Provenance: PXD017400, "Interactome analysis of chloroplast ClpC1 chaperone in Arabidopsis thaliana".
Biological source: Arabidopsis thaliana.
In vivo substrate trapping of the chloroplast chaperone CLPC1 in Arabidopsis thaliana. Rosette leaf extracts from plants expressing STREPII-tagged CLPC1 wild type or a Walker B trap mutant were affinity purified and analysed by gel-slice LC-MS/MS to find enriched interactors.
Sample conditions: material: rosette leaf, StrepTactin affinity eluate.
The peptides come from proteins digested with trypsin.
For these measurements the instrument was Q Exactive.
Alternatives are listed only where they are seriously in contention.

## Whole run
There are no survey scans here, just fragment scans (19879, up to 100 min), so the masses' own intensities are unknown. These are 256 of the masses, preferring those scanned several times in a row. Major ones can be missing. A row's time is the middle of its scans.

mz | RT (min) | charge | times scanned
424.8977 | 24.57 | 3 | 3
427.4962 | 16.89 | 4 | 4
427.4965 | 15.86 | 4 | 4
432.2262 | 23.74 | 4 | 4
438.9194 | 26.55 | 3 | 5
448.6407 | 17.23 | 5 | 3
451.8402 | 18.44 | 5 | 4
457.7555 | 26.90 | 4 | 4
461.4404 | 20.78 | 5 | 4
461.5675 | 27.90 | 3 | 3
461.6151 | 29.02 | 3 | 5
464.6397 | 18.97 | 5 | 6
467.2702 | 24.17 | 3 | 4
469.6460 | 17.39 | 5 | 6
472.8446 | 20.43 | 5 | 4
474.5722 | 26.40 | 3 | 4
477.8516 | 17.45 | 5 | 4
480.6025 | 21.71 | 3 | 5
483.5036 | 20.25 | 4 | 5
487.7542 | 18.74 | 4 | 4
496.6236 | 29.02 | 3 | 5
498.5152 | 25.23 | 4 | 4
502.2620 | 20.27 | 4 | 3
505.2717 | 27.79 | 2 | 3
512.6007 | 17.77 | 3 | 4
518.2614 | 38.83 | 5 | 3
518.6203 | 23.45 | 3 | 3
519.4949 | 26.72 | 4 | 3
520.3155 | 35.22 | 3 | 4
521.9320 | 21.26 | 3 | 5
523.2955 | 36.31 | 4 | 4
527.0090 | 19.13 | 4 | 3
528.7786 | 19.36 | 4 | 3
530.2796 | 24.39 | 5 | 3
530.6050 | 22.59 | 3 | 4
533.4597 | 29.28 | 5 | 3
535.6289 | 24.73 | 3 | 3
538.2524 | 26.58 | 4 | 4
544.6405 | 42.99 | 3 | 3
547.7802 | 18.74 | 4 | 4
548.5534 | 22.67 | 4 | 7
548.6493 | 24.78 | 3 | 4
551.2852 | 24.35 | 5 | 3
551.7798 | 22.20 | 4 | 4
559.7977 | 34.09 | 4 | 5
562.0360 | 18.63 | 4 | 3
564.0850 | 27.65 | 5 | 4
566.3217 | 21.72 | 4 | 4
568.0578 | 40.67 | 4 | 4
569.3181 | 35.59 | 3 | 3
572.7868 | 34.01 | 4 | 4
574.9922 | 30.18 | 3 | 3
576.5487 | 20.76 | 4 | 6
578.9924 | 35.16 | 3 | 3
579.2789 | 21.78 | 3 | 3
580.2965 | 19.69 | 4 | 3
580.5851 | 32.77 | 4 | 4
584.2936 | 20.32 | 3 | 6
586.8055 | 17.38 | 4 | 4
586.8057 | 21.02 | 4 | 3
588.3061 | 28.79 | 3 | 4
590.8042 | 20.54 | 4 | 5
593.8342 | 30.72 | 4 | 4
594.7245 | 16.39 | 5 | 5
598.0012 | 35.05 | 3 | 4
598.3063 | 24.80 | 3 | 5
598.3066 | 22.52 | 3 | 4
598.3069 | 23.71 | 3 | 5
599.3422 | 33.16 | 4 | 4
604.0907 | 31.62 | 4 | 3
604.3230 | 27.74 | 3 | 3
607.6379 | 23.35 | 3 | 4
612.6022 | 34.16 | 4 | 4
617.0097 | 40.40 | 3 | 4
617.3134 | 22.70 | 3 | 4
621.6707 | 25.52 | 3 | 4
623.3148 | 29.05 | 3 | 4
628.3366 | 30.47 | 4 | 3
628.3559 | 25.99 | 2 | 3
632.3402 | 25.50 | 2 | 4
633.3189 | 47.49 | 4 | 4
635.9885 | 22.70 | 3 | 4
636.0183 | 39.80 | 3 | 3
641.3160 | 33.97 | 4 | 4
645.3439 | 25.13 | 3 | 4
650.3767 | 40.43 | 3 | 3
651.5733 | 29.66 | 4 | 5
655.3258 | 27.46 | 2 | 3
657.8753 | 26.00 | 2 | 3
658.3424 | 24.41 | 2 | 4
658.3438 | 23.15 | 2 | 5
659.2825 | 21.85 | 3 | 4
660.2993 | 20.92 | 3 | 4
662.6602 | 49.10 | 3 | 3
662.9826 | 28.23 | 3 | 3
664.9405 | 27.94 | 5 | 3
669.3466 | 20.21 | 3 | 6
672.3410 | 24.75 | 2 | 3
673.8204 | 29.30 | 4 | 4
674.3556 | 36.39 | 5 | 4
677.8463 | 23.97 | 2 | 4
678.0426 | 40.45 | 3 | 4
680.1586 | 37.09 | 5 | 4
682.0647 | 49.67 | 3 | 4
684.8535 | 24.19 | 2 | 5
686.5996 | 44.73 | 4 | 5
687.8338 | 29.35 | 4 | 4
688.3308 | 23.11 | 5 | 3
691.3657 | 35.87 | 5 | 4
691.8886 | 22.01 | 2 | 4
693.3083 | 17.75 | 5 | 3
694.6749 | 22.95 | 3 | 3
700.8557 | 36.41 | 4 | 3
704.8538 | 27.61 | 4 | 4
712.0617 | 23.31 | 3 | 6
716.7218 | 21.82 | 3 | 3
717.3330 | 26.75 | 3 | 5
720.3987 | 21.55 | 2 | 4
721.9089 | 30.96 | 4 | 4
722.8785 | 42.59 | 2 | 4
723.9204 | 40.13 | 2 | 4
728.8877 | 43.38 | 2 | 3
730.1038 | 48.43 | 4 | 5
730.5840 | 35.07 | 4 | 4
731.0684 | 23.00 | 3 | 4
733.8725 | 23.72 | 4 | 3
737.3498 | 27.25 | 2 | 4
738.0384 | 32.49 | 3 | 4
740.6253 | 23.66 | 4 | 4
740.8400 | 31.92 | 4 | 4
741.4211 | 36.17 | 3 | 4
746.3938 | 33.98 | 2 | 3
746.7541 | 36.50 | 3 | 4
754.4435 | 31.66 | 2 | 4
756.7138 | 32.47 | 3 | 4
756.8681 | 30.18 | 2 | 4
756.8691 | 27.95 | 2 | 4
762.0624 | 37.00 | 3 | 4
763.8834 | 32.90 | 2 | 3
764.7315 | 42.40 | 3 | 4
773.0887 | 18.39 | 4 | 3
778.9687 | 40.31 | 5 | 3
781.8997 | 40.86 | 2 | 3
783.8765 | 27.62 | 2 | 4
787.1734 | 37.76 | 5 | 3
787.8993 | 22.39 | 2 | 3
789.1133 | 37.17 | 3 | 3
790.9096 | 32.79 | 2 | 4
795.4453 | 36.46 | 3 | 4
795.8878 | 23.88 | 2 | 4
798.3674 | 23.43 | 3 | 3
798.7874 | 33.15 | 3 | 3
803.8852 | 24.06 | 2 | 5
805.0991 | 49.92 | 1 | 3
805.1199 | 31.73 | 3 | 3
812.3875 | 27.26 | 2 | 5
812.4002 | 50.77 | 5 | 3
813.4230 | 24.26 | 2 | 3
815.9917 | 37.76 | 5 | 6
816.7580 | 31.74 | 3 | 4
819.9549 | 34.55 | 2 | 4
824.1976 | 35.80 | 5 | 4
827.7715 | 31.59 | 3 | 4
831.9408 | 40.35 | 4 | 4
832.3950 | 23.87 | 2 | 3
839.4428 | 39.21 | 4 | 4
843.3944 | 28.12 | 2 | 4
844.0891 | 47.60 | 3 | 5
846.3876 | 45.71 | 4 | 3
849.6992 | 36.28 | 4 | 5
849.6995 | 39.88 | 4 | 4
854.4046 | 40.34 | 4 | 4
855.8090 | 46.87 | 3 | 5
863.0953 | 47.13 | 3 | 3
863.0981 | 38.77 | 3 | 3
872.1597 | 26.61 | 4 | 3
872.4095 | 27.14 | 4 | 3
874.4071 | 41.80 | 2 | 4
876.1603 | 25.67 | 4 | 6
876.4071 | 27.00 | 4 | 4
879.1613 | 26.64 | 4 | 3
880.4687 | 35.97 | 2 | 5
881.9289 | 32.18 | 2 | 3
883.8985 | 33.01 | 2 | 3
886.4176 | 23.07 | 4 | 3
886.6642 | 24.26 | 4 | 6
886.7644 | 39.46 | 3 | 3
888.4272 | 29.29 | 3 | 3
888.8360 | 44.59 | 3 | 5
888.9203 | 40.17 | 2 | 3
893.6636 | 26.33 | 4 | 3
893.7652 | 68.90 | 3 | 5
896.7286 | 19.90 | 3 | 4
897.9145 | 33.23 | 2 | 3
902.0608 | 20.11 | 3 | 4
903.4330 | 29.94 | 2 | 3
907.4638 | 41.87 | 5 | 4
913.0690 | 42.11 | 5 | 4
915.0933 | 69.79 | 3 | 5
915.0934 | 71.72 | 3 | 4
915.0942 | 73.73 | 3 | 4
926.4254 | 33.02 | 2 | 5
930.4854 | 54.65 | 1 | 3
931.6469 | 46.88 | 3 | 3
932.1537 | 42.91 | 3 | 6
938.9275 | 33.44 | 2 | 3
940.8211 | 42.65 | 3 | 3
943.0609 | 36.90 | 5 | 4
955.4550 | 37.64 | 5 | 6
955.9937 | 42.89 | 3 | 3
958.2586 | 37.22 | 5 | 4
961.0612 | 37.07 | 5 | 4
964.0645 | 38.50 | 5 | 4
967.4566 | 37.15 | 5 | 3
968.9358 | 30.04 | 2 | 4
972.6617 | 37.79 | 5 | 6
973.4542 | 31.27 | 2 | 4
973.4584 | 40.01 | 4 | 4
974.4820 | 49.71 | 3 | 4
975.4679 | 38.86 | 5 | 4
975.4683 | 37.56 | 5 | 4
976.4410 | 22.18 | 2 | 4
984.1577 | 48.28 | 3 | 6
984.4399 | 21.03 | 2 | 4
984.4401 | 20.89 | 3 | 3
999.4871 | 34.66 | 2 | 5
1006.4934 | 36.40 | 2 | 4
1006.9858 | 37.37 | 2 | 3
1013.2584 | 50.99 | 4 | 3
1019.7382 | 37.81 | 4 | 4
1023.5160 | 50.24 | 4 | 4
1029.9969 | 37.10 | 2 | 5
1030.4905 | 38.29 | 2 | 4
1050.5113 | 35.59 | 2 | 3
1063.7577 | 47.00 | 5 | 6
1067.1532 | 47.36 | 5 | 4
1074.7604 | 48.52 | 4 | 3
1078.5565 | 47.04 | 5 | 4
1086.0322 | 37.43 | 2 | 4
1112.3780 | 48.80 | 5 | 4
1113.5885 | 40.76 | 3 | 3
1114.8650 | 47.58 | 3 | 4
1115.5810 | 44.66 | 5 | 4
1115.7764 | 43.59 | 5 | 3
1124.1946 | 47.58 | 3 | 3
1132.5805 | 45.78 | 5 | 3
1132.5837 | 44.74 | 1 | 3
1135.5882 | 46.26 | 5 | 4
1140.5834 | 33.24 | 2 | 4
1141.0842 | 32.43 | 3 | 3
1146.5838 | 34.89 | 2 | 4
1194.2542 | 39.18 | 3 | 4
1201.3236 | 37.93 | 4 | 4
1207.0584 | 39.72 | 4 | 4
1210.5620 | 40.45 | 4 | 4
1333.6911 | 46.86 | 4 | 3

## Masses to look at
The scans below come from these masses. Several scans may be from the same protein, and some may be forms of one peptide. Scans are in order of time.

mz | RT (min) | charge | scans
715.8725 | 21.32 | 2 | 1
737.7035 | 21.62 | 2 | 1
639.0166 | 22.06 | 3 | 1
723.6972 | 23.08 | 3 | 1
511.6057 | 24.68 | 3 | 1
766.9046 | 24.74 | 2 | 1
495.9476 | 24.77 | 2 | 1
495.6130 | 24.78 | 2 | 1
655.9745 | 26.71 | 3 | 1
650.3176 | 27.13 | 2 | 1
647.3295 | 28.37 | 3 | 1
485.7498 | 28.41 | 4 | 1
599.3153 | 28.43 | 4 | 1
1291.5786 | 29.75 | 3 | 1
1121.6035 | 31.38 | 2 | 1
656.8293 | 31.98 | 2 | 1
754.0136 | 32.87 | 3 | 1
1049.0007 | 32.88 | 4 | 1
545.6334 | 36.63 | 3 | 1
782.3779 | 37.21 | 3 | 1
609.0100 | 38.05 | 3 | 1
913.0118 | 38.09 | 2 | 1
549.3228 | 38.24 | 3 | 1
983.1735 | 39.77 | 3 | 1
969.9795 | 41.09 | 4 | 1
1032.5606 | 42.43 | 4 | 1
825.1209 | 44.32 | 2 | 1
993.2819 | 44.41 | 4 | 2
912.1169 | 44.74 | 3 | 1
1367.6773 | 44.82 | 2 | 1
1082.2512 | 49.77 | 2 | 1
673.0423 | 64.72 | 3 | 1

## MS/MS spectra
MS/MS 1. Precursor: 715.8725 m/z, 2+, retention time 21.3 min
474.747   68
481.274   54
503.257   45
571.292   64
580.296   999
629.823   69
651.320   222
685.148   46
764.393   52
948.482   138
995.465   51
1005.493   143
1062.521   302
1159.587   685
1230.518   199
Interpreted peaks: 651.320 -> y6 | 764.393 -> y7 | 948.482 -> y9 | 474.747 -> y9 2+ | 1005.493 -> y10 | 503.257 -> y10 2+ | 1062.521 -> y11 | 1159.587 -> y12 | 580.296 -> y12 2+ | 629.823 -> y13 2+ | 571.292 -> y12-H2O 2+
Suggested sequence: ATVPGGPSIAC[+71.0371]STAK
Estimated probability: 0.70
Could also be: anything else - 0.30
From: Asparagine synthetase [glutamine-hydrolyzing] 2 (ASN2, Q9LV77), if the peptide is right

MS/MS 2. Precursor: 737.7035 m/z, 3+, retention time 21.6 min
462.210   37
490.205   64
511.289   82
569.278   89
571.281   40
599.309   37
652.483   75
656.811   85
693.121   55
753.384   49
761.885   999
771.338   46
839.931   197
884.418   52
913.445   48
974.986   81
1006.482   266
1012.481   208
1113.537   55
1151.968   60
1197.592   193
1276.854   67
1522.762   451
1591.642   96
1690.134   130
Interpreted peaks: 569.278 -> y4 | 771.338 -> y6 | 884.418 -> y7 | 1012.481 -> y9 | 1197.592 -> y11 | 599.309 -> y11 2+ | 656.811 -> y12 2+ | 1522.762 -> y14 | 761.885 -> y14 2+ | 839.931 -> y16 2+ | 913.445 -> y17 2+ | 1006.482 -> y19 2+ | 753.384 -> y14-NH3 2+ | 511.289 -> internal PIDGK
Suggested sequence: VVDAM[+15.9949]GVPIDGKGALSDHEQR at M+1
Estimated probability: 0.90
From: ATP synthase subunit alpha, mitochondrial (ATPA, P92549)

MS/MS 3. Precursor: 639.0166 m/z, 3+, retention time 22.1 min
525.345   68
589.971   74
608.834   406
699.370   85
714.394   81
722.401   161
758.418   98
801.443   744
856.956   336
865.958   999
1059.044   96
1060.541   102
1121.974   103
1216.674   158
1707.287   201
Interpreted peaks: 1216.674 -> y11 | 608.834 -> y11 2+ | 722.401 -> y13 2+ | 801.443 -> y15 2+ | 865.958 -> y16 2+ | 699.370 -> b7 | 856.956 -> y16-H2O 2+
Suggested sequence: ALESANLGGDKLNTIDKR
Estimated probability: 0.60
Could also be: anything else - 0.40
From: 3-oxoacyl-[acyl-carrier-protein] synthase I, chloroplastic (KAS1, P52410), if the peptide is right

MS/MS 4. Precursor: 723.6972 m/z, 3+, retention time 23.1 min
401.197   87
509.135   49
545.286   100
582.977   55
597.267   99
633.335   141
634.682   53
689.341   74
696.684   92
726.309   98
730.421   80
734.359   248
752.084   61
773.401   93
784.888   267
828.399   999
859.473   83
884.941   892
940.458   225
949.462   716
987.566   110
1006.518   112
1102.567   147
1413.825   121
Interpreted peaks: 730.421 -> y5 | 859.473 -> y6 | 987.566 -> y7 | 1102.567 -> y8 | 633.335 -> y9 2+ | 734.359 -> y11 2+ | 784.888 -> y12 2+ | 828.399 -> y13 2+ | 884.941 -> y14 2+ | 949.462 -> y15 2+ | 401.197 -> b4 | 940.458 -> y15-H2O 2+
Suggested sequence: SAIELSTSDYDKEK[+57.0215]LQER
Estimated probability: 0.50
Could also be: SAIELSTSDYDKEKLQE[+57.0215]R - 0.20; anything else - 0.30
From: Chaperonin CPN60, mitochondrial (CPN60, P29197), if the peptide is right

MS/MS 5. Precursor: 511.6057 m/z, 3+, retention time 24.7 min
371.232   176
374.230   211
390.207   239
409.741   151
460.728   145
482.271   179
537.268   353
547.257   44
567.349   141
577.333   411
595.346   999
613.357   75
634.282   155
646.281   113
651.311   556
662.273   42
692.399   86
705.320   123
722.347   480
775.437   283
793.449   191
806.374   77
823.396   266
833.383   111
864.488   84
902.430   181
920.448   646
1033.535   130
Interpreted peaks: 537.268 -> y4 | 651.311 -> y5 | 722.347 -> y6 | 823.396 -> y7 | 920.448 -> y8 | 460.728 -> y8 2+ | 1033.535 -> y9 | 613.357 -> b5 | 634.282 -> y5-NH3 | 705.320 -> y6-NH3 | 806.374 -> y7-NH3 | 902.430 -> y8-H2O | 595.346 -> b5-H2O | 692.399 -> b6-H2O | 793.449 -> b7-H2O | 864.488 -> b8-H2O | 371.232 -> internal LEK | 646.281 -> internal PTANFD
Suggested sequence: ELEKLPTANFDQK
Estimated probability: 0.99
From: Chaperonin CPN60, mitochondrial (CPN60, P29197)

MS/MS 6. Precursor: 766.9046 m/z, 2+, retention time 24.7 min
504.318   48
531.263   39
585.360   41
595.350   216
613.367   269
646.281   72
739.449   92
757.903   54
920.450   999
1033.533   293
The same neutral mass as scan 5, in a different charge state and at about the same time. The peaks in common include scan 5's b5, y8 and y9.
Interpreted peaks: 920.450 -> y8 | 1033.533 -> y9 | 613.367 -> b5 | 595.350 -> b5-H2O | 585.360 -> a5 | 757.903 -> precursor-H2O 2+ | 646.281 -> internal PTANFD
Suggested sequence: ELEKLPTANFDQK
Estimated probability: 0.60
Could also be: anything else - 0.40
From: Chaperonin CPN60, mitochondrial (CPN60, P29197), if the peptide is right

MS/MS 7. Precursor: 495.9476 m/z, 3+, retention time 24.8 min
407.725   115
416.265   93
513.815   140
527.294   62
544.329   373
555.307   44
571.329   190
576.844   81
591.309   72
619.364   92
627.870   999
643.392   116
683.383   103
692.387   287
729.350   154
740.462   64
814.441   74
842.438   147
Interpreted peaks: 416.265 -> y3 | 544.329 -> y4 | 643.392 -> y5 | 513.815 -> y8 2+ | 571.329 -> y9 2+ | 627.870 -> y10 2+ | 692.387 -> y11 2+ | 729.350 -> b6 | 842.438 -> b7 | 527.294 -> y4-NH3 | 619.364 -> y10-NH3 2+ | 683.383 -> y11-H2O 2+ | 814.441 -> a7
Suggested sequence: TELDRNLVQLQR at M+1
Estimated probability: 0.99
From: Conserved oligomeric Golgi complex subunit 4 (COG4, Q8L838)

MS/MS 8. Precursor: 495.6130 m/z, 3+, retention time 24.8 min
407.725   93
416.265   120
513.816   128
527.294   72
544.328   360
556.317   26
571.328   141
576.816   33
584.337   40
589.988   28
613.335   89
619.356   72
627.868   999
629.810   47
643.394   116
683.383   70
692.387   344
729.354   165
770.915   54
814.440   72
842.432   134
Interpreted peaks: 416.265 -> y3 | 544.328 -> y4 | 643.394 -> y5 | 513.816 -> y8 2+ | 571.328 -> y9 2+ | 627.868 -> y10 2+ | 692.387 -> y11 2+ | 729.354 -> b6 | 842.432 -> b7 | 527.294 -> y4-NH3 | 619.356 -> y10-NH3 2+ | 683.383 -> y11-H2O 2+
Suggested sequence: TELDRNLVQLQR
Estimated probability: 0.99
From: Conserved oligomeric Golgi complex subunit 4 (COG4, Q8L838)

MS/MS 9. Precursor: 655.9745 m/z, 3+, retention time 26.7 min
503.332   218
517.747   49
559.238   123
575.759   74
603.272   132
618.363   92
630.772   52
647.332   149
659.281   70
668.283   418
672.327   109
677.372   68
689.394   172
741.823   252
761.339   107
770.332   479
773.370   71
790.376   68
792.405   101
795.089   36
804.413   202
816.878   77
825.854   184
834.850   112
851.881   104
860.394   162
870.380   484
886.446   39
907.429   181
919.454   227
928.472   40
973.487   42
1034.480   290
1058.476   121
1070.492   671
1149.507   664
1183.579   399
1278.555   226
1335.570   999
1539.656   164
Interpreted peaks: 503.332 -> y4 | 618.363 -> y5 | 689.394 -> y6 | 804.413 -> y7 | 919.454 -> y8 | 1034.480 -> y9 | 517.747 -> y9 2+ | 1149.507 -> y10 | 1278.555 -> y11 | 1335.570 -> y12 | 668.283 -> y12 2+ | 741.823 -> y13 2+ | 1539.656 -> y14 | 770.332 -> y14 2+ | 834.850 -> y15 2+ | 870.380 -> y16 2+ | 630.772 -> y11-H2O 2+ | 659.281 -> y12-H2O 2+ | 761.339 -> y14-H2O 2+ | 825.854 -> y15-H2O 2+
Suggested sequence: LIAEGFGEDDDDADSKLR
Estimated probability: 0.99
From: AP-4 complex subunit epsilon (At1g31730, Q8L7A9)
Likely interfering peptide: KLYDDLNAGFR (2+), giving 677.372 -> y6 | 792.405 -> y7 | 907.429 -> y8 | 1070.492 -> y9 | 1183.579 -> y10

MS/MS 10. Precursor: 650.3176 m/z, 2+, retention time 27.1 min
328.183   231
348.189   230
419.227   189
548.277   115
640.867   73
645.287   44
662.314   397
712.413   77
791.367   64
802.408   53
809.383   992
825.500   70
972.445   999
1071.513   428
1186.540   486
Interpreted peaks: 348.189 -> y4 | 419.227 -> y5 | 548.277 -> y6 | 662.314 -> y7 | 809.383 -> y8 | 972.445 -> y9 | 1071.513 -> y10 | 1186.540 -> y11 | 328.183 -> b3 | 645.287 -> y7-NH3 | 791.367 -> y8-H2O
Suggested sequence: IDVYFNEASGGK
Estimated probability: 0.99
From: Tubulin beta-4 chain (TUBB4, P24636)

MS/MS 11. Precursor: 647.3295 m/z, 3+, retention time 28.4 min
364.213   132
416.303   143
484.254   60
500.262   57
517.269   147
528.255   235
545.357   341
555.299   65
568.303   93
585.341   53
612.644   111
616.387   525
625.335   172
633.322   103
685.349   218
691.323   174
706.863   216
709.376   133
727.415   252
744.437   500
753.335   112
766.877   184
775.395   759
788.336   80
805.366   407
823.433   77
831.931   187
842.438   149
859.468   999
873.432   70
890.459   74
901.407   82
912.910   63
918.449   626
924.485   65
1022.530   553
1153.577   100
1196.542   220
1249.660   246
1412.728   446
Interpreted peaks: 416.303 -> y3 | 616.387 -> y5 | 744.437 -> y6 | 859.468 -> y7 | 1022.530 -> y8 | 568.303 -> y9 2+ | 1249.660 -> y10 | 625.335 -> y10 2+ | 1412.728 -> y11 | 706.863 -> y11 2+ | 775.395 -> y12 2+ | 517.269 -> y12 3+ | 831.931 -> y13 2+ | 528.255 -> b4 | 691.323 -> b5 | 805.366 -> b6 | 918.449 -> b7 | 1196.542 -> b9 | 727.415 -> y6-NH3 | 364.213 -> y6-NH3 2+ | 842.438 -> y7-NH3 | 766.877 -> y12-NH3 2+ | 823.433 -> y13-NH3 2+ | 788.336 -> b6-NH3 | 901.407 -> b7-NH3 | 500.262 -> a4 | 890.459 -> a7
Suggested sequence: NYLHYNLYDQAEKLR
Estimated probability: 0.99
From: 26S proteasome non-ATPase regulatory subunit 3 homolog A (RPN3A, Q9LNU4) (or a close relative)

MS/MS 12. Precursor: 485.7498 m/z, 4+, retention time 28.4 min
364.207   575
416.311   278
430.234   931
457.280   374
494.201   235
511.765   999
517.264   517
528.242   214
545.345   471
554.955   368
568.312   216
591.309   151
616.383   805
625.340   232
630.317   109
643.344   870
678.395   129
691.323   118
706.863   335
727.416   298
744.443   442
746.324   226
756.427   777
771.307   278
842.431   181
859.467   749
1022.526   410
The same neutral mass as scan 11, at another charge and at about the same time. Shared peaks include scan 11's y5, y6, y7, y8, y9 2+, y10 2+, y11 2+ and y12 3+.
Interpreted peaks: 545.345 -> y4 | 616.383 -> y5 | 744.443 -> y6 | 859.467 -> y7 | 430.234 -> y7 2+ | 1022.526 -> y8 | 511.765 -> y8 2+ | 568.312 -> y9 2+ | 625.340 -> y10 2+ | 706.863 -> y11 2+ | 517.264 -> y12 3+ | 554.955 -> y13 3+ | 691.323 -> b5 | 727.416 -> y6-NH3 | 364.207 -> y6-NH3 2+ | 842.431 -> y7-NH3
Suggested sequence: NYLHYNLYDQAEKLR
Estimated probability: 0.99
From: 26S proteasome non-ATPase regulatory subunit 3 homolog A (RPN3A, Q9LNU4) (or a close relative)

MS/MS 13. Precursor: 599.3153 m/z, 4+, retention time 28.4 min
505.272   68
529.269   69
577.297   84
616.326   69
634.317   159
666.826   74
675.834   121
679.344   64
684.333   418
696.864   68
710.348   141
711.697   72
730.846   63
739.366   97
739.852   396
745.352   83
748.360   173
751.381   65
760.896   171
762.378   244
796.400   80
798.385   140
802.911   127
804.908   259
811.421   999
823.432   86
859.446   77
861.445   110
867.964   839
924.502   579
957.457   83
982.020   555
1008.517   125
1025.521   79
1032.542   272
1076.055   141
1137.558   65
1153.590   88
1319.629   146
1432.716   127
Interpreted peaks: 505.272 -> y4 | 634.317 -> y5 | 762.378 -> y6 | 861.445 -> y7 | 1008.517 -> y8 | 1137.558 -> y9 | 696.864 -> y11 2+ | 760.896 -> y12 2+ | 811.421 -> y13 2+ | 867.964 -> y14 2+ | 924.502 -> y15 2+ | 982.020 -> y16 2+ | 1032.542 -> y17 2+ | 1076.055 -> y18 2+ | 745.352 -> y6-NH3 | 802.911 -> y13-NH3 2+ | 859.446 -> y14-NH3 2+
Suggested sequence: VGSSTDLITQRVEFVQESDKR
Estimated probability: 0.99
From: DEAD-box ATP-dependent RNA helicase 11 (RH11, Q8LA13)

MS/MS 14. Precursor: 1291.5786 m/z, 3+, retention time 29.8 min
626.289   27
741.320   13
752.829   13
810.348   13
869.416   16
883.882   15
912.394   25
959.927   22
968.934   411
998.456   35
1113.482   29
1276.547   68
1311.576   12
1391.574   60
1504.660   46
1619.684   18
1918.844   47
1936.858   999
Interpreted peaks: 1936.858 -> b16 | 968.934 -> b16 2+ | 998.456 -> y8-H2O | 1918.844 -> b16-H2O | 959.927 -> b16-H2O 2+
Suggested sequence: EAMELFC[+57.0215]LQVFGNHYPTEEFVDLSNDFVC[+57.0215]YAK
Estimated probability: 0.60
Could also be: anything else - 0.40
From: Disease resistance protein RPP2B (RPP2B, F4JT80), if the peptide is right

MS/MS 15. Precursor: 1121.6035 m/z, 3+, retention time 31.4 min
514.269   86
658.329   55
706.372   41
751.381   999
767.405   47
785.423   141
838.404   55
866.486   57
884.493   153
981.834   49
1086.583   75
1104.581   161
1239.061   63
Interpreted peaks: 838.404 -> y7 | 751.381 -> b6
Suggested sequence: M[+15.9949]PVNHRFTFSYRLLFLIFLLSFETAQR
Estimated probability: 0.60
Could also be: anything else - 0.40
From: Receptor-like protein 57 (RLP57, Q9FH86), if the peptide is right

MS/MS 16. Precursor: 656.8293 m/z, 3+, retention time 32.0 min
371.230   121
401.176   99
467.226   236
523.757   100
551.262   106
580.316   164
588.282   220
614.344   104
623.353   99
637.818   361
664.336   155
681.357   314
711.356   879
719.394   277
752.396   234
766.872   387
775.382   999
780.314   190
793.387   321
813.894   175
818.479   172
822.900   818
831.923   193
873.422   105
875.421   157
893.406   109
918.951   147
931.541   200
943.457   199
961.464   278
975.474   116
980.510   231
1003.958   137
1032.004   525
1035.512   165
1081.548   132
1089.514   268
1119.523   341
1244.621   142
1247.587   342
Interpreted peaks: none
Suggested sequence: unidentified

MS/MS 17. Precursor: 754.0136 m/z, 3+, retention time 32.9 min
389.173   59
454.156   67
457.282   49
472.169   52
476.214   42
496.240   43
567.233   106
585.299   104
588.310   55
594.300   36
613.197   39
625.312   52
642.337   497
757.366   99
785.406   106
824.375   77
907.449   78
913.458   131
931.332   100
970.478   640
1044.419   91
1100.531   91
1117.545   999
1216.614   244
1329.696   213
Interpreted peaks: 642.337 -> y5 | 757.366 -> y6 | 913.458 -> y8 | 970.478 -> y9 | 1117.545 -> y10 | 1216.614 -> y11 | 1329.696 -> y12 | 931.332 -> b9 | 1044.419 -> b10 | 625.312 -> y5-NH3 | 1100.531 -> y10-NH3
Suggested sequence: NADEEEGGELVFGGVDPNHFK
Estimated probability: 0.90
From: Aspartic proteinase A1 (APA1, O65390)

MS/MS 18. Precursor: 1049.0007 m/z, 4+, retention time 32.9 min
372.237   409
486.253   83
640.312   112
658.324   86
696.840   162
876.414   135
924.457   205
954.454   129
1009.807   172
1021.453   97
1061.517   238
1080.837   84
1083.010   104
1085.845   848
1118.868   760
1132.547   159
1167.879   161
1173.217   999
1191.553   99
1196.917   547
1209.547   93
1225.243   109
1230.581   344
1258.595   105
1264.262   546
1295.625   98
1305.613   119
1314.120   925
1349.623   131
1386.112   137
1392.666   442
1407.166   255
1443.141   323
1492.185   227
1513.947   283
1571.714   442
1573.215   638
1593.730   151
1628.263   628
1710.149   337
Interpreted peaks: 924.457 -> y9 | 1061.517 -> y10 | 1132.547 -> y11 | 1295.625 -> y12 | 1392.666 -> y13 | 696.840 -> y13 2+ | 1593.730 -> y15 | 954.454 -> y18 2+ | 1083.010 -> y21 2+ | 1314.120 -> y25 2+ | 876.414 -> y25 3+ | 1349.623 -> y26 2+ | 1009.807 -> y29 3+ | 1571.714 -> y30 2+ | 1628.263 -> y31 2+ | 1085.845 -> y31 3+ | 1118.868 -> y32 3+ | 1173.217 -> y33 3+ | 1196.917 -> y34 3+ | 1230.581 -> y35 3+ | 1264.262 -> y36 3+ | 1305.613 -> y25-NH3 2+ | 658.324 -> b7-H2O | 1191.553 -> b23-H2O 2+
Suggested sequence: SALMTTAYVLDNTNAPLHDAADNSLSNPYAHGSGHVDPQK
Estimated probability: 0.90
From: Subtilisin-like protease SBT1.8 (SBT1.8, Q9ZUF6)

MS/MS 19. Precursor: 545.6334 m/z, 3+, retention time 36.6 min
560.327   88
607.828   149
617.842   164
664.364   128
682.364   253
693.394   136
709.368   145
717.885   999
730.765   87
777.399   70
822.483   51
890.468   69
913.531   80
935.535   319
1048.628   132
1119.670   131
Interpreted peaks: 693.394 -> y6 | 935.535 -> y8 | 1048.628 -> y9 | 1119.670 -> y10 | 560.327 -> y10 2+ | 617.842 -> y11 2+ | 682.364 -> y12 2+ | 717.885 -> y13 2+ | 709.368 -> b13 2+
Suggested sequence: SLAEDALNKFQSIAK
Estimated probability: 0.99
From: Signal recognition particle subunit SRP68 (At5g61970, A0A654GEA1)

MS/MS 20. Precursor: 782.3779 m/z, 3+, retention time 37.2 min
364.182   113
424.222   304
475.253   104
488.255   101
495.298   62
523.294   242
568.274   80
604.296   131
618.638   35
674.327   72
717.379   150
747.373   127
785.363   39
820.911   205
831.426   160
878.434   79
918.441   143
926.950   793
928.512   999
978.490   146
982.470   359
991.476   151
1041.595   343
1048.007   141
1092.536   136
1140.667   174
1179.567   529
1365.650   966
Interpreted peaks: 475.253 -> y4 | 604.296 -> y5 | 717.379 -> y6 | 831.426 -> y7 | 978.490 -> y8 | 1092.536 -> y9 | 1179.567 -> y10 | 1365.650 -> y11 | 747.373 -> y12 2+ | 820.911 -> y13 2+ | 926.950 -> y15 2+ | 991.476 -> y16 2+ | 1048.007 -> y17 2+ | 674.327 -> y11-H2O 2+ | 918.441 -> y15-NH3 2+ | 982.470 -> y16-H2O 2+ | 488.255 -> internal PDFK
Suggested sequence: SYIEPDFKWSNFNLEEQAK
Estimated probability: 0.99
From: Trifunctional UDP-glucose 4,6-dehydratase/UDP-4-keto-6-deoxy-D-glucose 3,5-epimerase/UDP-4-keto-L-rhamnose-reductase RHM3 (RHM3, Q9LH76)

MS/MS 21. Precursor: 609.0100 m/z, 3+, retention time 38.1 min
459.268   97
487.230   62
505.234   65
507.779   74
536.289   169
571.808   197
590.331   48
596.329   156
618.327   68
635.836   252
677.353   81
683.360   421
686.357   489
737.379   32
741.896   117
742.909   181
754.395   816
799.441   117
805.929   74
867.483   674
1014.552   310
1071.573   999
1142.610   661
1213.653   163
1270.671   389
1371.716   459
Interpreted peaks: 459.268 -> y4 | 596.329 -> y5 | 683.360 -> y6 | 754.395 -> y7 | 867.483 -> y8 | 1014.552 -> y9 | 507.779 -> y9 2+ | 1071.573 -> y10 | 536.289 -> y10 2+ | 1142.610 -> y11 | 571.808 -> y11 2+ | 1213.653 -> y12 | 1270.671 -> y13 | 635.836 -> y13 2+ | 1371.716 -> y14 | 686.357 -> y14 2+ | 742.909 -> y15 2+ | 799.441 -> y16 2+ | 677.353 -> y14-H2O 2+
Suggested sequence: NILITGAAGFIASHVANR
Estimated probability: 0.99
From: Trifunctional UDP-glucose 4,6-dehydratase/UDP-4-keto-6-deoxy-D-glucose 3,5-epimerase/UDP-4-keto-L-rhamnose-reductase RHM1 (RHM1, Q9SYM5) (or a close relative)

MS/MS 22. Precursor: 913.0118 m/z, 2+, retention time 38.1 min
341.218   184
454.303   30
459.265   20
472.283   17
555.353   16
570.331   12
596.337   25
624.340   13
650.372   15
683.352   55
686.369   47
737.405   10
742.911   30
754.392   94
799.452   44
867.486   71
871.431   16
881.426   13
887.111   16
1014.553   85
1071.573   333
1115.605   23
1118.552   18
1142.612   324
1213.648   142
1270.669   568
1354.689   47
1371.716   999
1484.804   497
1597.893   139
Same neutral mass as scan 21, in a different charge state and at about the same time. Shared peaks include scan 21's y10, y11, y12, y13, y14, y14 2+, y15 2+ and y16 2+.
Interpreted peaks: 459.265 -> y4 | 596.337 -> y5 | 683.352 -> y6 | 754.392 -> y7 | 867.486 -> y8 | 1014.553 -> y9 | 1071.573 -> y10 | 1142.612 -> y11 | 1213.648 -> y12 | 1270.669 -> y13 | 1371.716 -> y14 | 686.369 -> y14 2+ | 1484.804 -> y15 | 742.911 -> y15 2+ | 1597.893 -> y16 | 799.452 -> y16 2+ | 341.218 -> b3 | 454.303 -> b4 | 555.353 -> b5 | 1354.689 -> y14-NH3
Suggested sequence: NILITGAAGFIASHVANR
Estimated probability: 0.99
From: Trifunctional UDP-glucose 4,6-dehydratase/UDP-4-keto-6-deoxy-D-glucose 3,5-epimerase/UDP-4-keto-L-rhamnose-reductase RHM1 (RHM1, Q9SYM5) (or a close relative)

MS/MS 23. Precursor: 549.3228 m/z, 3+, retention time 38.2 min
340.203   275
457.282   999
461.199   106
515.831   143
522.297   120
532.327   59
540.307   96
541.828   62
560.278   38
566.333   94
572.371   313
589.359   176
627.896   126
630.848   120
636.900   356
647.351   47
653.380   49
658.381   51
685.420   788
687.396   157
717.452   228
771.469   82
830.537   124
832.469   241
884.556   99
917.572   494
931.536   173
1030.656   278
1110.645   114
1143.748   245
Interpreted peaks: 589.359 -> y5 | 717.452 -> y6 | 830.537 -> y7 | 917.572 -> y8 | 1030.656 -> y9 | 515.831 -> y9 2+ | 1143.748 -> y10 | 572.371 -> y10 2+ | 636.900 -> y11 2+ | 685.420 -> y12 2+ | 457.282 -> y12 3+ | 627.896 -> y11-H2O 2+ | 540.307 -> internal PELLS
Suggested sequence: EFPELLSIKESLIK
Estimated probability: 0.99
From: Trifunctional UDP-glucose 4,6-dehydratase/UDP-4-keto-6-deoxy-D-glucose 3,5-epimerase/UDP-4-keto-L-rhamnose-reductase RHM1 (RHM1, Q9SYM5)
Likely interfering peptide: SSVLESIVGKDFLPR (3+), giving 532.327 -> y4 | 647.351 -> y5 | 832.469 -> y7 | 931.536 -> y8

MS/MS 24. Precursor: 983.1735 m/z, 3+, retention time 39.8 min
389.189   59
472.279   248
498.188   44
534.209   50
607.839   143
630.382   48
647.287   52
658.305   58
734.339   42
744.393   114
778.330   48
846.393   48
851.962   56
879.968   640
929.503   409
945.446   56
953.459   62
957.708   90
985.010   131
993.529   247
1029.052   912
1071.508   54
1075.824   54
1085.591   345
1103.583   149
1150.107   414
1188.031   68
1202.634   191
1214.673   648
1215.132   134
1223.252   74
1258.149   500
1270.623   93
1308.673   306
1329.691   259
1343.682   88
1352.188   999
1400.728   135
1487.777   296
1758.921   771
Interpreted peaks: 630.382 -> y6 | 1214.673 -> y11 | 607.839 -> y11 2+ | 1329.691 -> y12 | 1400.728 -> y13 | 1487.777 -> y14 | 744.393 -> y14 2+ | 1758.921 -> y17 | 879.968 -> y17 2+ | 929.503 -> y18 2+ | 993.529 -> y19 2+ | 1029.052 -> y20 2+ | 1085.591 -> y21 2+ | 1150.107 -> y22 2+ | 1258.149 -> y24 2+ | 1308.673 -> y25 2+ | 1352.188 -> y26 2+ | 778.330 -> b7 | 985.010 -> y19-NH3 2+ | 1343.682 -> y26-NH3 2+
Suggested sequence: MISTSEEIAQVGTISAN[+0.9840]GEREIGELIAK
Estimated probability: 0.99
From: Chaperonin CPN60, mitochondrial (CPN60, P29197)

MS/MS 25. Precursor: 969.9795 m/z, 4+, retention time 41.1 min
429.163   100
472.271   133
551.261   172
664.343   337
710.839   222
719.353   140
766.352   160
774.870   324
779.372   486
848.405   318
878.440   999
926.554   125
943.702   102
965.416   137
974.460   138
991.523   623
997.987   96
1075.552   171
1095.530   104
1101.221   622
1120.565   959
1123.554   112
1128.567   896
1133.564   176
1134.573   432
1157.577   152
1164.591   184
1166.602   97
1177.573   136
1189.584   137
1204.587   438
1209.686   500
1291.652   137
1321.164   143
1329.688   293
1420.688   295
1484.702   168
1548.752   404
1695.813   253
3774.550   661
Interpreted peaks: 551.261 -> b5 | 664.343 -> b6 | 779.372 -> b7 | 878.440 -> b8 | 991.523 -> b9 | 1120.565 -> b10 | 1177.573 -> b11 | 1291.652 -> b12 | 1420.688 -> b13 | 710.839 -> b13 2+ | 1548.752 -> b14 | 774.870 -> b14 2+ | 1695.813 -> b15 | 848.405 -> b15 2+ | 1134.573 -> b31 3+ | 766.352 -> b14-NH3 2+
Suggested sequence: LGEHNIDVLEGNEQFINAAKIITHPNFNGNTLDND
Estimated probability: 0.90
From: Trypsin (P00761, Sus scrofa), a common contaminant

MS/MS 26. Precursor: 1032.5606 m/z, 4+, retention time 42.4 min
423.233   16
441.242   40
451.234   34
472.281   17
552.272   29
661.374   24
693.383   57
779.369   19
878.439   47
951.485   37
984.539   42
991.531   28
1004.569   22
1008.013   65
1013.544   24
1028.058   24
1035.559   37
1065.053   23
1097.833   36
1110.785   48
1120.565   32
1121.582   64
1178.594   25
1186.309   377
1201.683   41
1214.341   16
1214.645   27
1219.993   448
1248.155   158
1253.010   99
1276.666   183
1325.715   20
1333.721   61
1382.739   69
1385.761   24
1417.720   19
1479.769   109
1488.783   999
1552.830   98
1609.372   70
Interpreted peaks: 661.374 -> y5 | 1385.761 -> y13 | 693.383 -> y13 2+ | 951.485 -> y18 2+ | 1008.013 -> y19 2+ | 1121.582 -> y21 2+ | 1248.155 -> y24 2+ | 1276.666 -> y25 2+ | 1382.739 -> y27 2+ | 1488.783 -> y29 2+ | 1552.830 -> y30 2+ | 1035.559 -> y30 3+ | 1609.372 -> y31 2+ | 1186.309 -> y34 3+ | 1219.993 -> y35 3+ | 1253.010 -> y36 3+ | 878.439 -> y16-H2O 2+ | 1479.769 -> y29-H2O 2+ | 451.234 -> b5-H2O | 552.272 -> b6-H2O | 991.531 -> b20-NH3 2+ | 1028.058 -> precursor-NH3 4+
Suggested sequence: GPNTVTPEILKPDVIGPGVNILAGWSDAIGPTGLDKDSRR at M+1
Estimated probability: 0.90
From: Subtilisin-like protease SBT1.8 (SBT1.8, Q9ZUF6)

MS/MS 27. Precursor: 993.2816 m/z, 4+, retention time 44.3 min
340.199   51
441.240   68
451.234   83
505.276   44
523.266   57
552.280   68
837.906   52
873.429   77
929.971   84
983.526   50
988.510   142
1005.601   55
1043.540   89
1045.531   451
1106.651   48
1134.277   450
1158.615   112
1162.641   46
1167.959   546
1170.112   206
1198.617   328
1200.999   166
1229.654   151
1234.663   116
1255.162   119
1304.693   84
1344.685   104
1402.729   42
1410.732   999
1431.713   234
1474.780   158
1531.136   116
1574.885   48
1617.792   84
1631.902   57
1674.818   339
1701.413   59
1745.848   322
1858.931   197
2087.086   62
Interpreted peaks: 505.276 -> y4 | 988.510 -> y9 | 1045.531 -> y10 | 523.266 -> y10 2+ | 1158.615 -> y11 | 1229.654 -> y12 | 1344.685 -> y13 | 1431.713 -> y14 | 1617.792 -> y15 | 1674.818 -> y16 | 837.906 -> y16 2+ | 1745.848 -> y17 | 873.429 -> y17 2+ | 1858.931 -> y18 | 929.971 -> y18 2+ | 1043.540 -> y20 2+ | 1170.112 -> y23 2+ | 1198.617 -> y24 2+ | 1255.162 -> y25 2+ | 1304.693 -> y26 2+ | 1410.732 -> y28 2+ | 1474.780 -> y29 2+ | 983.526 -> y29 3+ | 1134.277 -> y33 3+ | 1167.959 -> y34 3+ | 1200.999 -> y35 3+ | 1234.663 -> y36 3+ | 1574.885 -> b15 | 1631.902 -> b16 | 451.234 -> b5-H2O | 552.280 -> b6-H2O
Suggested sequence: GPNTVTPEILKPDVIGPGVNILAGWSDAIGPTGLDKDSR
Estimated probability: 0.99
From: Subtilisin-like protease SBT1.8 (SBT1.8, Q9ZUF6)

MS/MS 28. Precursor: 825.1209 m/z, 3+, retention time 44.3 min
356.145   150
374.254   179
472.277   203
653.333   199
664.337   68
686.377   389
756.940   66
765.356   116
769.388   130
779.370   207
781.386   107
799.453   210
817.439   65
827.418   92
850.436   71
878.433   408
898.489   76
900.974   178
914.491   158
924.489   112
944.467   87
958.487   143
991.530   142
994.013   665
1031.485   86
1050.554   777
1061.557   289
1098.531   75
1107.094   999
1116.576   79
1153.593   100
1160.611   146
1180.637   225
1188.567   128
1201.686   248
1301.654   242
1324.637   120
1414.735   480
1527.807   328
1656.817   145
Interpreted peaks: 686.377 -> y6 | 799.453 -> y7 | 914.491 -> y8 | 1061.557 -> y9 | 1160.611 -> y10 | 900.974 -> y16 2+ | 958.487 -> y17 2+ | 994.013 -> y18 2+ | 1050.554 -> y19 2+ | 1107.094 -> y20 2+ | 1180.637 -> y21 2+ | 356.145 -> internal PEE
Suggested sequence: IFLIADDRIQGAVFDLPEEIAK
Estimated probability: 0.99
From: DEAD-box ATP-dependent RNA helicase 3, chloroplastic (RH3, Q8L7S8)

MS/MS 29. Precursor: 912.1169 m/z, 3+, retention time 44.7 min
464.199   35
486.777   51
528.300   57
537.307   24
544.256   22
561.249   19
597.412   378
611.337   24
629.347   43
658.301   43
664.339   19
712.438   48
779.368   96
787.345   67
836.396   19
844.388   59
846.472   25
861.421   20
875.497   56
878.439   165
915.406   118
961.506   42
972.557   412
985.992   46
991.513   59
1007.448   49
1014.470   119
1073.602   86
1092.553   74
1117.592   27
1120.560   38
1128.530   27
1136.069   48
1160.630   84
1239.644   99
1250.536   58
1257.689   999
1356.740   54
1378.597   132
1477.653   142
Interpreted peaks: 597.412 -> y5 | 712.438 -> y6 | 875.497 -> y7 | 972.557 -> y8 | 486.777 -> y8 2+ | 1073.602 -> y9 | 537.307 -> y9 2+ | 1160.630 -> y10 | 1257.689 -> y11 | 629.347 -> y11 2+ | 1356.740 -> y12 | 1136.069 -> y19 2+ | 464.199 -> b3 | 561.249 -> b4 | 658.301 -> b5 | 844.388 -> b6 | 1007.448 -> b7 | 1250.536 -> b9 | 1378.597 -> b10 | 1477.653 -> b11 | 528.300 -> y9-H2O 2+ | 544.256 -> internal PPWY | 787.345 -> internal PPWYNE
Suggested sequence: WYNPPWYNEQVPSTPYDPLVLR
Estimated probability: 0.99
From: Asparagine synthetase [glutamine-hydrolyzing] 2 (ASN2, Q9LV77)

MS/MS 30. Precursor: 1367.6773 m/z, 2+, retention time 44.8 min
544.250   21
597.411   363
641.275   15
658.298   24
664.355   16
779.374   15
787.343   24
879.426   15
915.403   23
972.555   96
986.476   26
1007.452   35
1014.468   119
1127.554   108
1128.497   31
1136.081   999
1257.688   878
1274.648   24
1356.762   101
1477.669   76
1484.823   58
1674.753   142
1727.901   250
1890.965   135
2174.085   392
Same neutral mass as scan 29, in a different charge state and at about the same time. Shared peaks include that scan's b5, b7, b11, y5, y8, y11, y12 and y19 2+.
Interpreted peaks: 597.411 -> y5 | 972.555 -> y8 | 1257.688 -> y11 | 1356.762 -> y12 | 1484.823 -> y13 | 1727.901 -> y15 | 1890.965 -> y16 | 2174.085 -> y18 | 1136.081 -> y19 2+ | 1274.648 -> y21 2+ | 658.298 -> b5 | 1007.452 -> b7 | 1477.669 -> b11 | 1127.554 -> y19-NH3 2+ | 641.275 -> b5-NH3 | 787.343 -> internal PPWYNE
Suggested sequence: WYNPPWYNEQVPSTPYDPLVLR
Estimated probability: 0.99
From: Asparagine synthetase [glutamine-hydrolyzing] 2 (ASN2, Q9LV77)

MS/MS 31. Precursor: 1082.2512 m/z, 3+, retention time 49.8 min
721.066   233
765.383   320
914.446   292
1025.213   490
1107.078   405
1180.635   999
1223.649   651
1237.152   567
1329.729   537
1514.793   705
Interpreted peaks: 1107.078 -> y20 2+ | 1180.635 -> y21 2+ | 1237.152 -> y22 2+ | 1329.729 -> b13 | 1223.649 -> b23 2+
Suggested sequence: TAADEVGKIFLIADDRIQGAVFDLPEEIAK
Estimated probability: 0.60
Could also be: anything else - 0.40
From: DEAD-box ATP-dependent RNA helicase 3, chloroplastic (RH3, Q8L7S8), if the peptide is right

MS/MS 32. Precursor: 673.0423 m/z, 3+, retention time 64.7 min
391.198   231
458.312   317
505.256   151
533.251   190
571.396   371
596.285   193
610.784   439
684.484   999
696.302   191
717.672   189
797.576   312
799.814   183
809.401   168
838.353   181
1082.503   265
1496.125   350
Interpreted peaks: 458.312 -> y4 | 571.396 -> y5 | 684.484 -> y6
Suggested sequence: DRRMKPSLM[+15.9949]DSLLGLLR
Estimated probability: 0.40
Could also be: DRRM[+15.9949]KPSLMDSLLGLLR - 0.20; anything else - 0.40
From: Protein C2-DOMAIN ABA-RELATED 5 (CAR5, Q9LP65), if the peptide is right

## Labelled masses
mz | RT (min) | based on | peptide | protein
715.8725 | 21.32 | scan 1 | ATVPGGPSIAC[+71.0371]STAK (uncertain) | ASN2, if the peptide is right
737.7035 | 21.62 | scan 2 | VVDAM[+15.9949]GVPIDGKGALSDHEQR at M+1 | ATPA
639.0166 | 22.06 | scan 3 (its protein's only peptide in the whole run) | ALESANLGGDKLNTIDKR (uncertain) | KAS1, if the peptide is right (rests on one peptide)
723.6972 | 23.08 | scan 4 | SAIELSTSDYDKEK[+57.0215]LQER (uncertain) | CPN60, if the peptide is right
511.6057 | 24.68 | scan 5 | ELEKLPTANFDQK | CPN60
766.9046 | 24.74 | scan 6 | ELEKLPTANFDQK (uncertain) | CPN60, if the peptide is right
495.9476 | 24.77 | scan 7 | TELDRNLVQLQR at M+1 | COG4
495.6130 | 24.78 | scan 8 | TELDRNLVQLQR | COG4
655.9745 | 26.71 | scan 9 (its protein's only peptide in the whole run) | LIAEGFGEDDDDADSKLR | At1g31730 (rests on one peptide)
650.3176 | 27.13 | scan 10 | IDVYFNEASGGK | TUBB4
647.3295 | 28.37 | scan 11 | NYLHYNLYDQAEKLR | RPN3A (or a close relative)
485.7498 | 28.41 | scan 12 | NYLHYNLYDQAEKLR | RPN3A (or a close relative)
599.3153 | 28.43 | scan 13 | VGSSTDLITQRVEFVQESDKR | RH11
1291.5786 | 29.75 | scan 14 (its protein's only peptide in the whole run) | EAMELFC[+57.0215]LQVFGNHYPTEEFVDLSNDFVC[+57.0215]YAK (uncertain) | RPP2B, if the peptide is right (rests on one peptide)
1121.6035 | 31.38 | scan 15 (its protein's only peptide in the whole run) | M[+15.9949]PVNHRFTFSYRLLFLIFLLSFETAQR (uncertain) | RLP57, if the peptide is right (rests on one peptide)
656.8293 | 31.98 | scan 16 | no label | -
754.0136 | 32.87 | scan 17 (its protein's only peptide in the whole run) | NADEEEGGELVFGGVDPNHFK | APA1 (rests on one peptide)
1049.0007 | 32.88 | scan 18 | SALMTTAYVLDNTNAPLHDAADNSLSNPYAHGSGHVDPQK | SBT1.8
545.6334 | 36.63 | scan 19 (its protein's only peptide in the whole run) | SLAEDALNKFQSIAK | Signal recognition particle subunit SRP68 (A0A654GEA1) (rests on one peptide)
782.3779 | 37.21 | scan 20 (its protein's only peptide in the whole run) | SYIEPDFKWSNFNLEEQAK | RHM3 (rests on one peptide)
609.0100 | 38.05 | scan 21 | NILITGAAGFIASHVANR | RHM1 (or a close relative)
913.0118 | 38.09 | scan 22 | NILITGAAGFIASHVANR | RHM1 (or a close relative)
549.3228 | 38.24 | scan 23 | EFPELLSIKESLIK | RHM1
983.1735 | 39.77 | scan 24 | MISTSEEIAQVGTISAN[+0.9840]GEREIGELIAK | CPN60
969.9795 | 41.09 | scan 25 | LGEHNIDVLEGNEQFINAAKIITHPNFNGNTLDND | Trypsin (P00761) of Sus scrofa, a contaminant
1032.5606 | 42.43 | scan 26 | GPNTVTPEILKPDVIGPGVNILAGWSDAIGPTGLDKDSRR at M+1 | SBT1.8
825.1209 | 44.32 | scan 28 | IFLIADDRIQGAVFDLPEEIAK | RH3
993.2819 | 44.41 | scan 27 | GPNTVTPEILKPDVIGPGVNILAGWSDAIGPTGLDKDSR | SBT1.8
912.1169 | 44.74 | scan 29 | WYNPPWYNEQVPSTPYDPLVLR | ASN2
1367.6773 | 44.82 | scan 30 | WYNPPWYNEQVPSTPYDPLVLR | ASN2
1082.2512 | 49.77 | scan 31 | TAADEVGKIFLIADDRIQGAVFDLPEEIAK (uncertain) | RH3, if the peptide is right
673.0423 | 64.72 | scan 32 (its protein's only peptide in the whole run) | DRRMKPSLM[+15.9949]DSLLGLLR (only a guess) | CAR5, if the peptide is right (rests on one peptide)

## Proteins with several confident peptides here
- Scans 5 and 24: 2 peptides of Chaperonin CPN60, mitochondrial (CPN60, P29197). These scans cover residues 167-194 and 455-467 of its 577 residues. Scans 4 and 6 may belong here too.
- Scans 18, 26 and 27: 3 peptides of Subtilisin-like protease SBT1.8 (SBT1.8, Q9ZUF6). These scans cover residues 487-526 and 563-602 of its 754 residues.
- Scans 21, 22 and 23: 2 peptides of Trifunctional UDP-glucose 4,6-dehydratase/UDP-4-keto-6-deoxy-D-glucose 3,5-epimerase/UDP-4-keto-L-rhamnose-reductase RHM1 (RHM1, Q9SYM5). These scans cover residues 8-25 and 647-660 of its 669 residues. 1 of the peptides could also come from a close relative.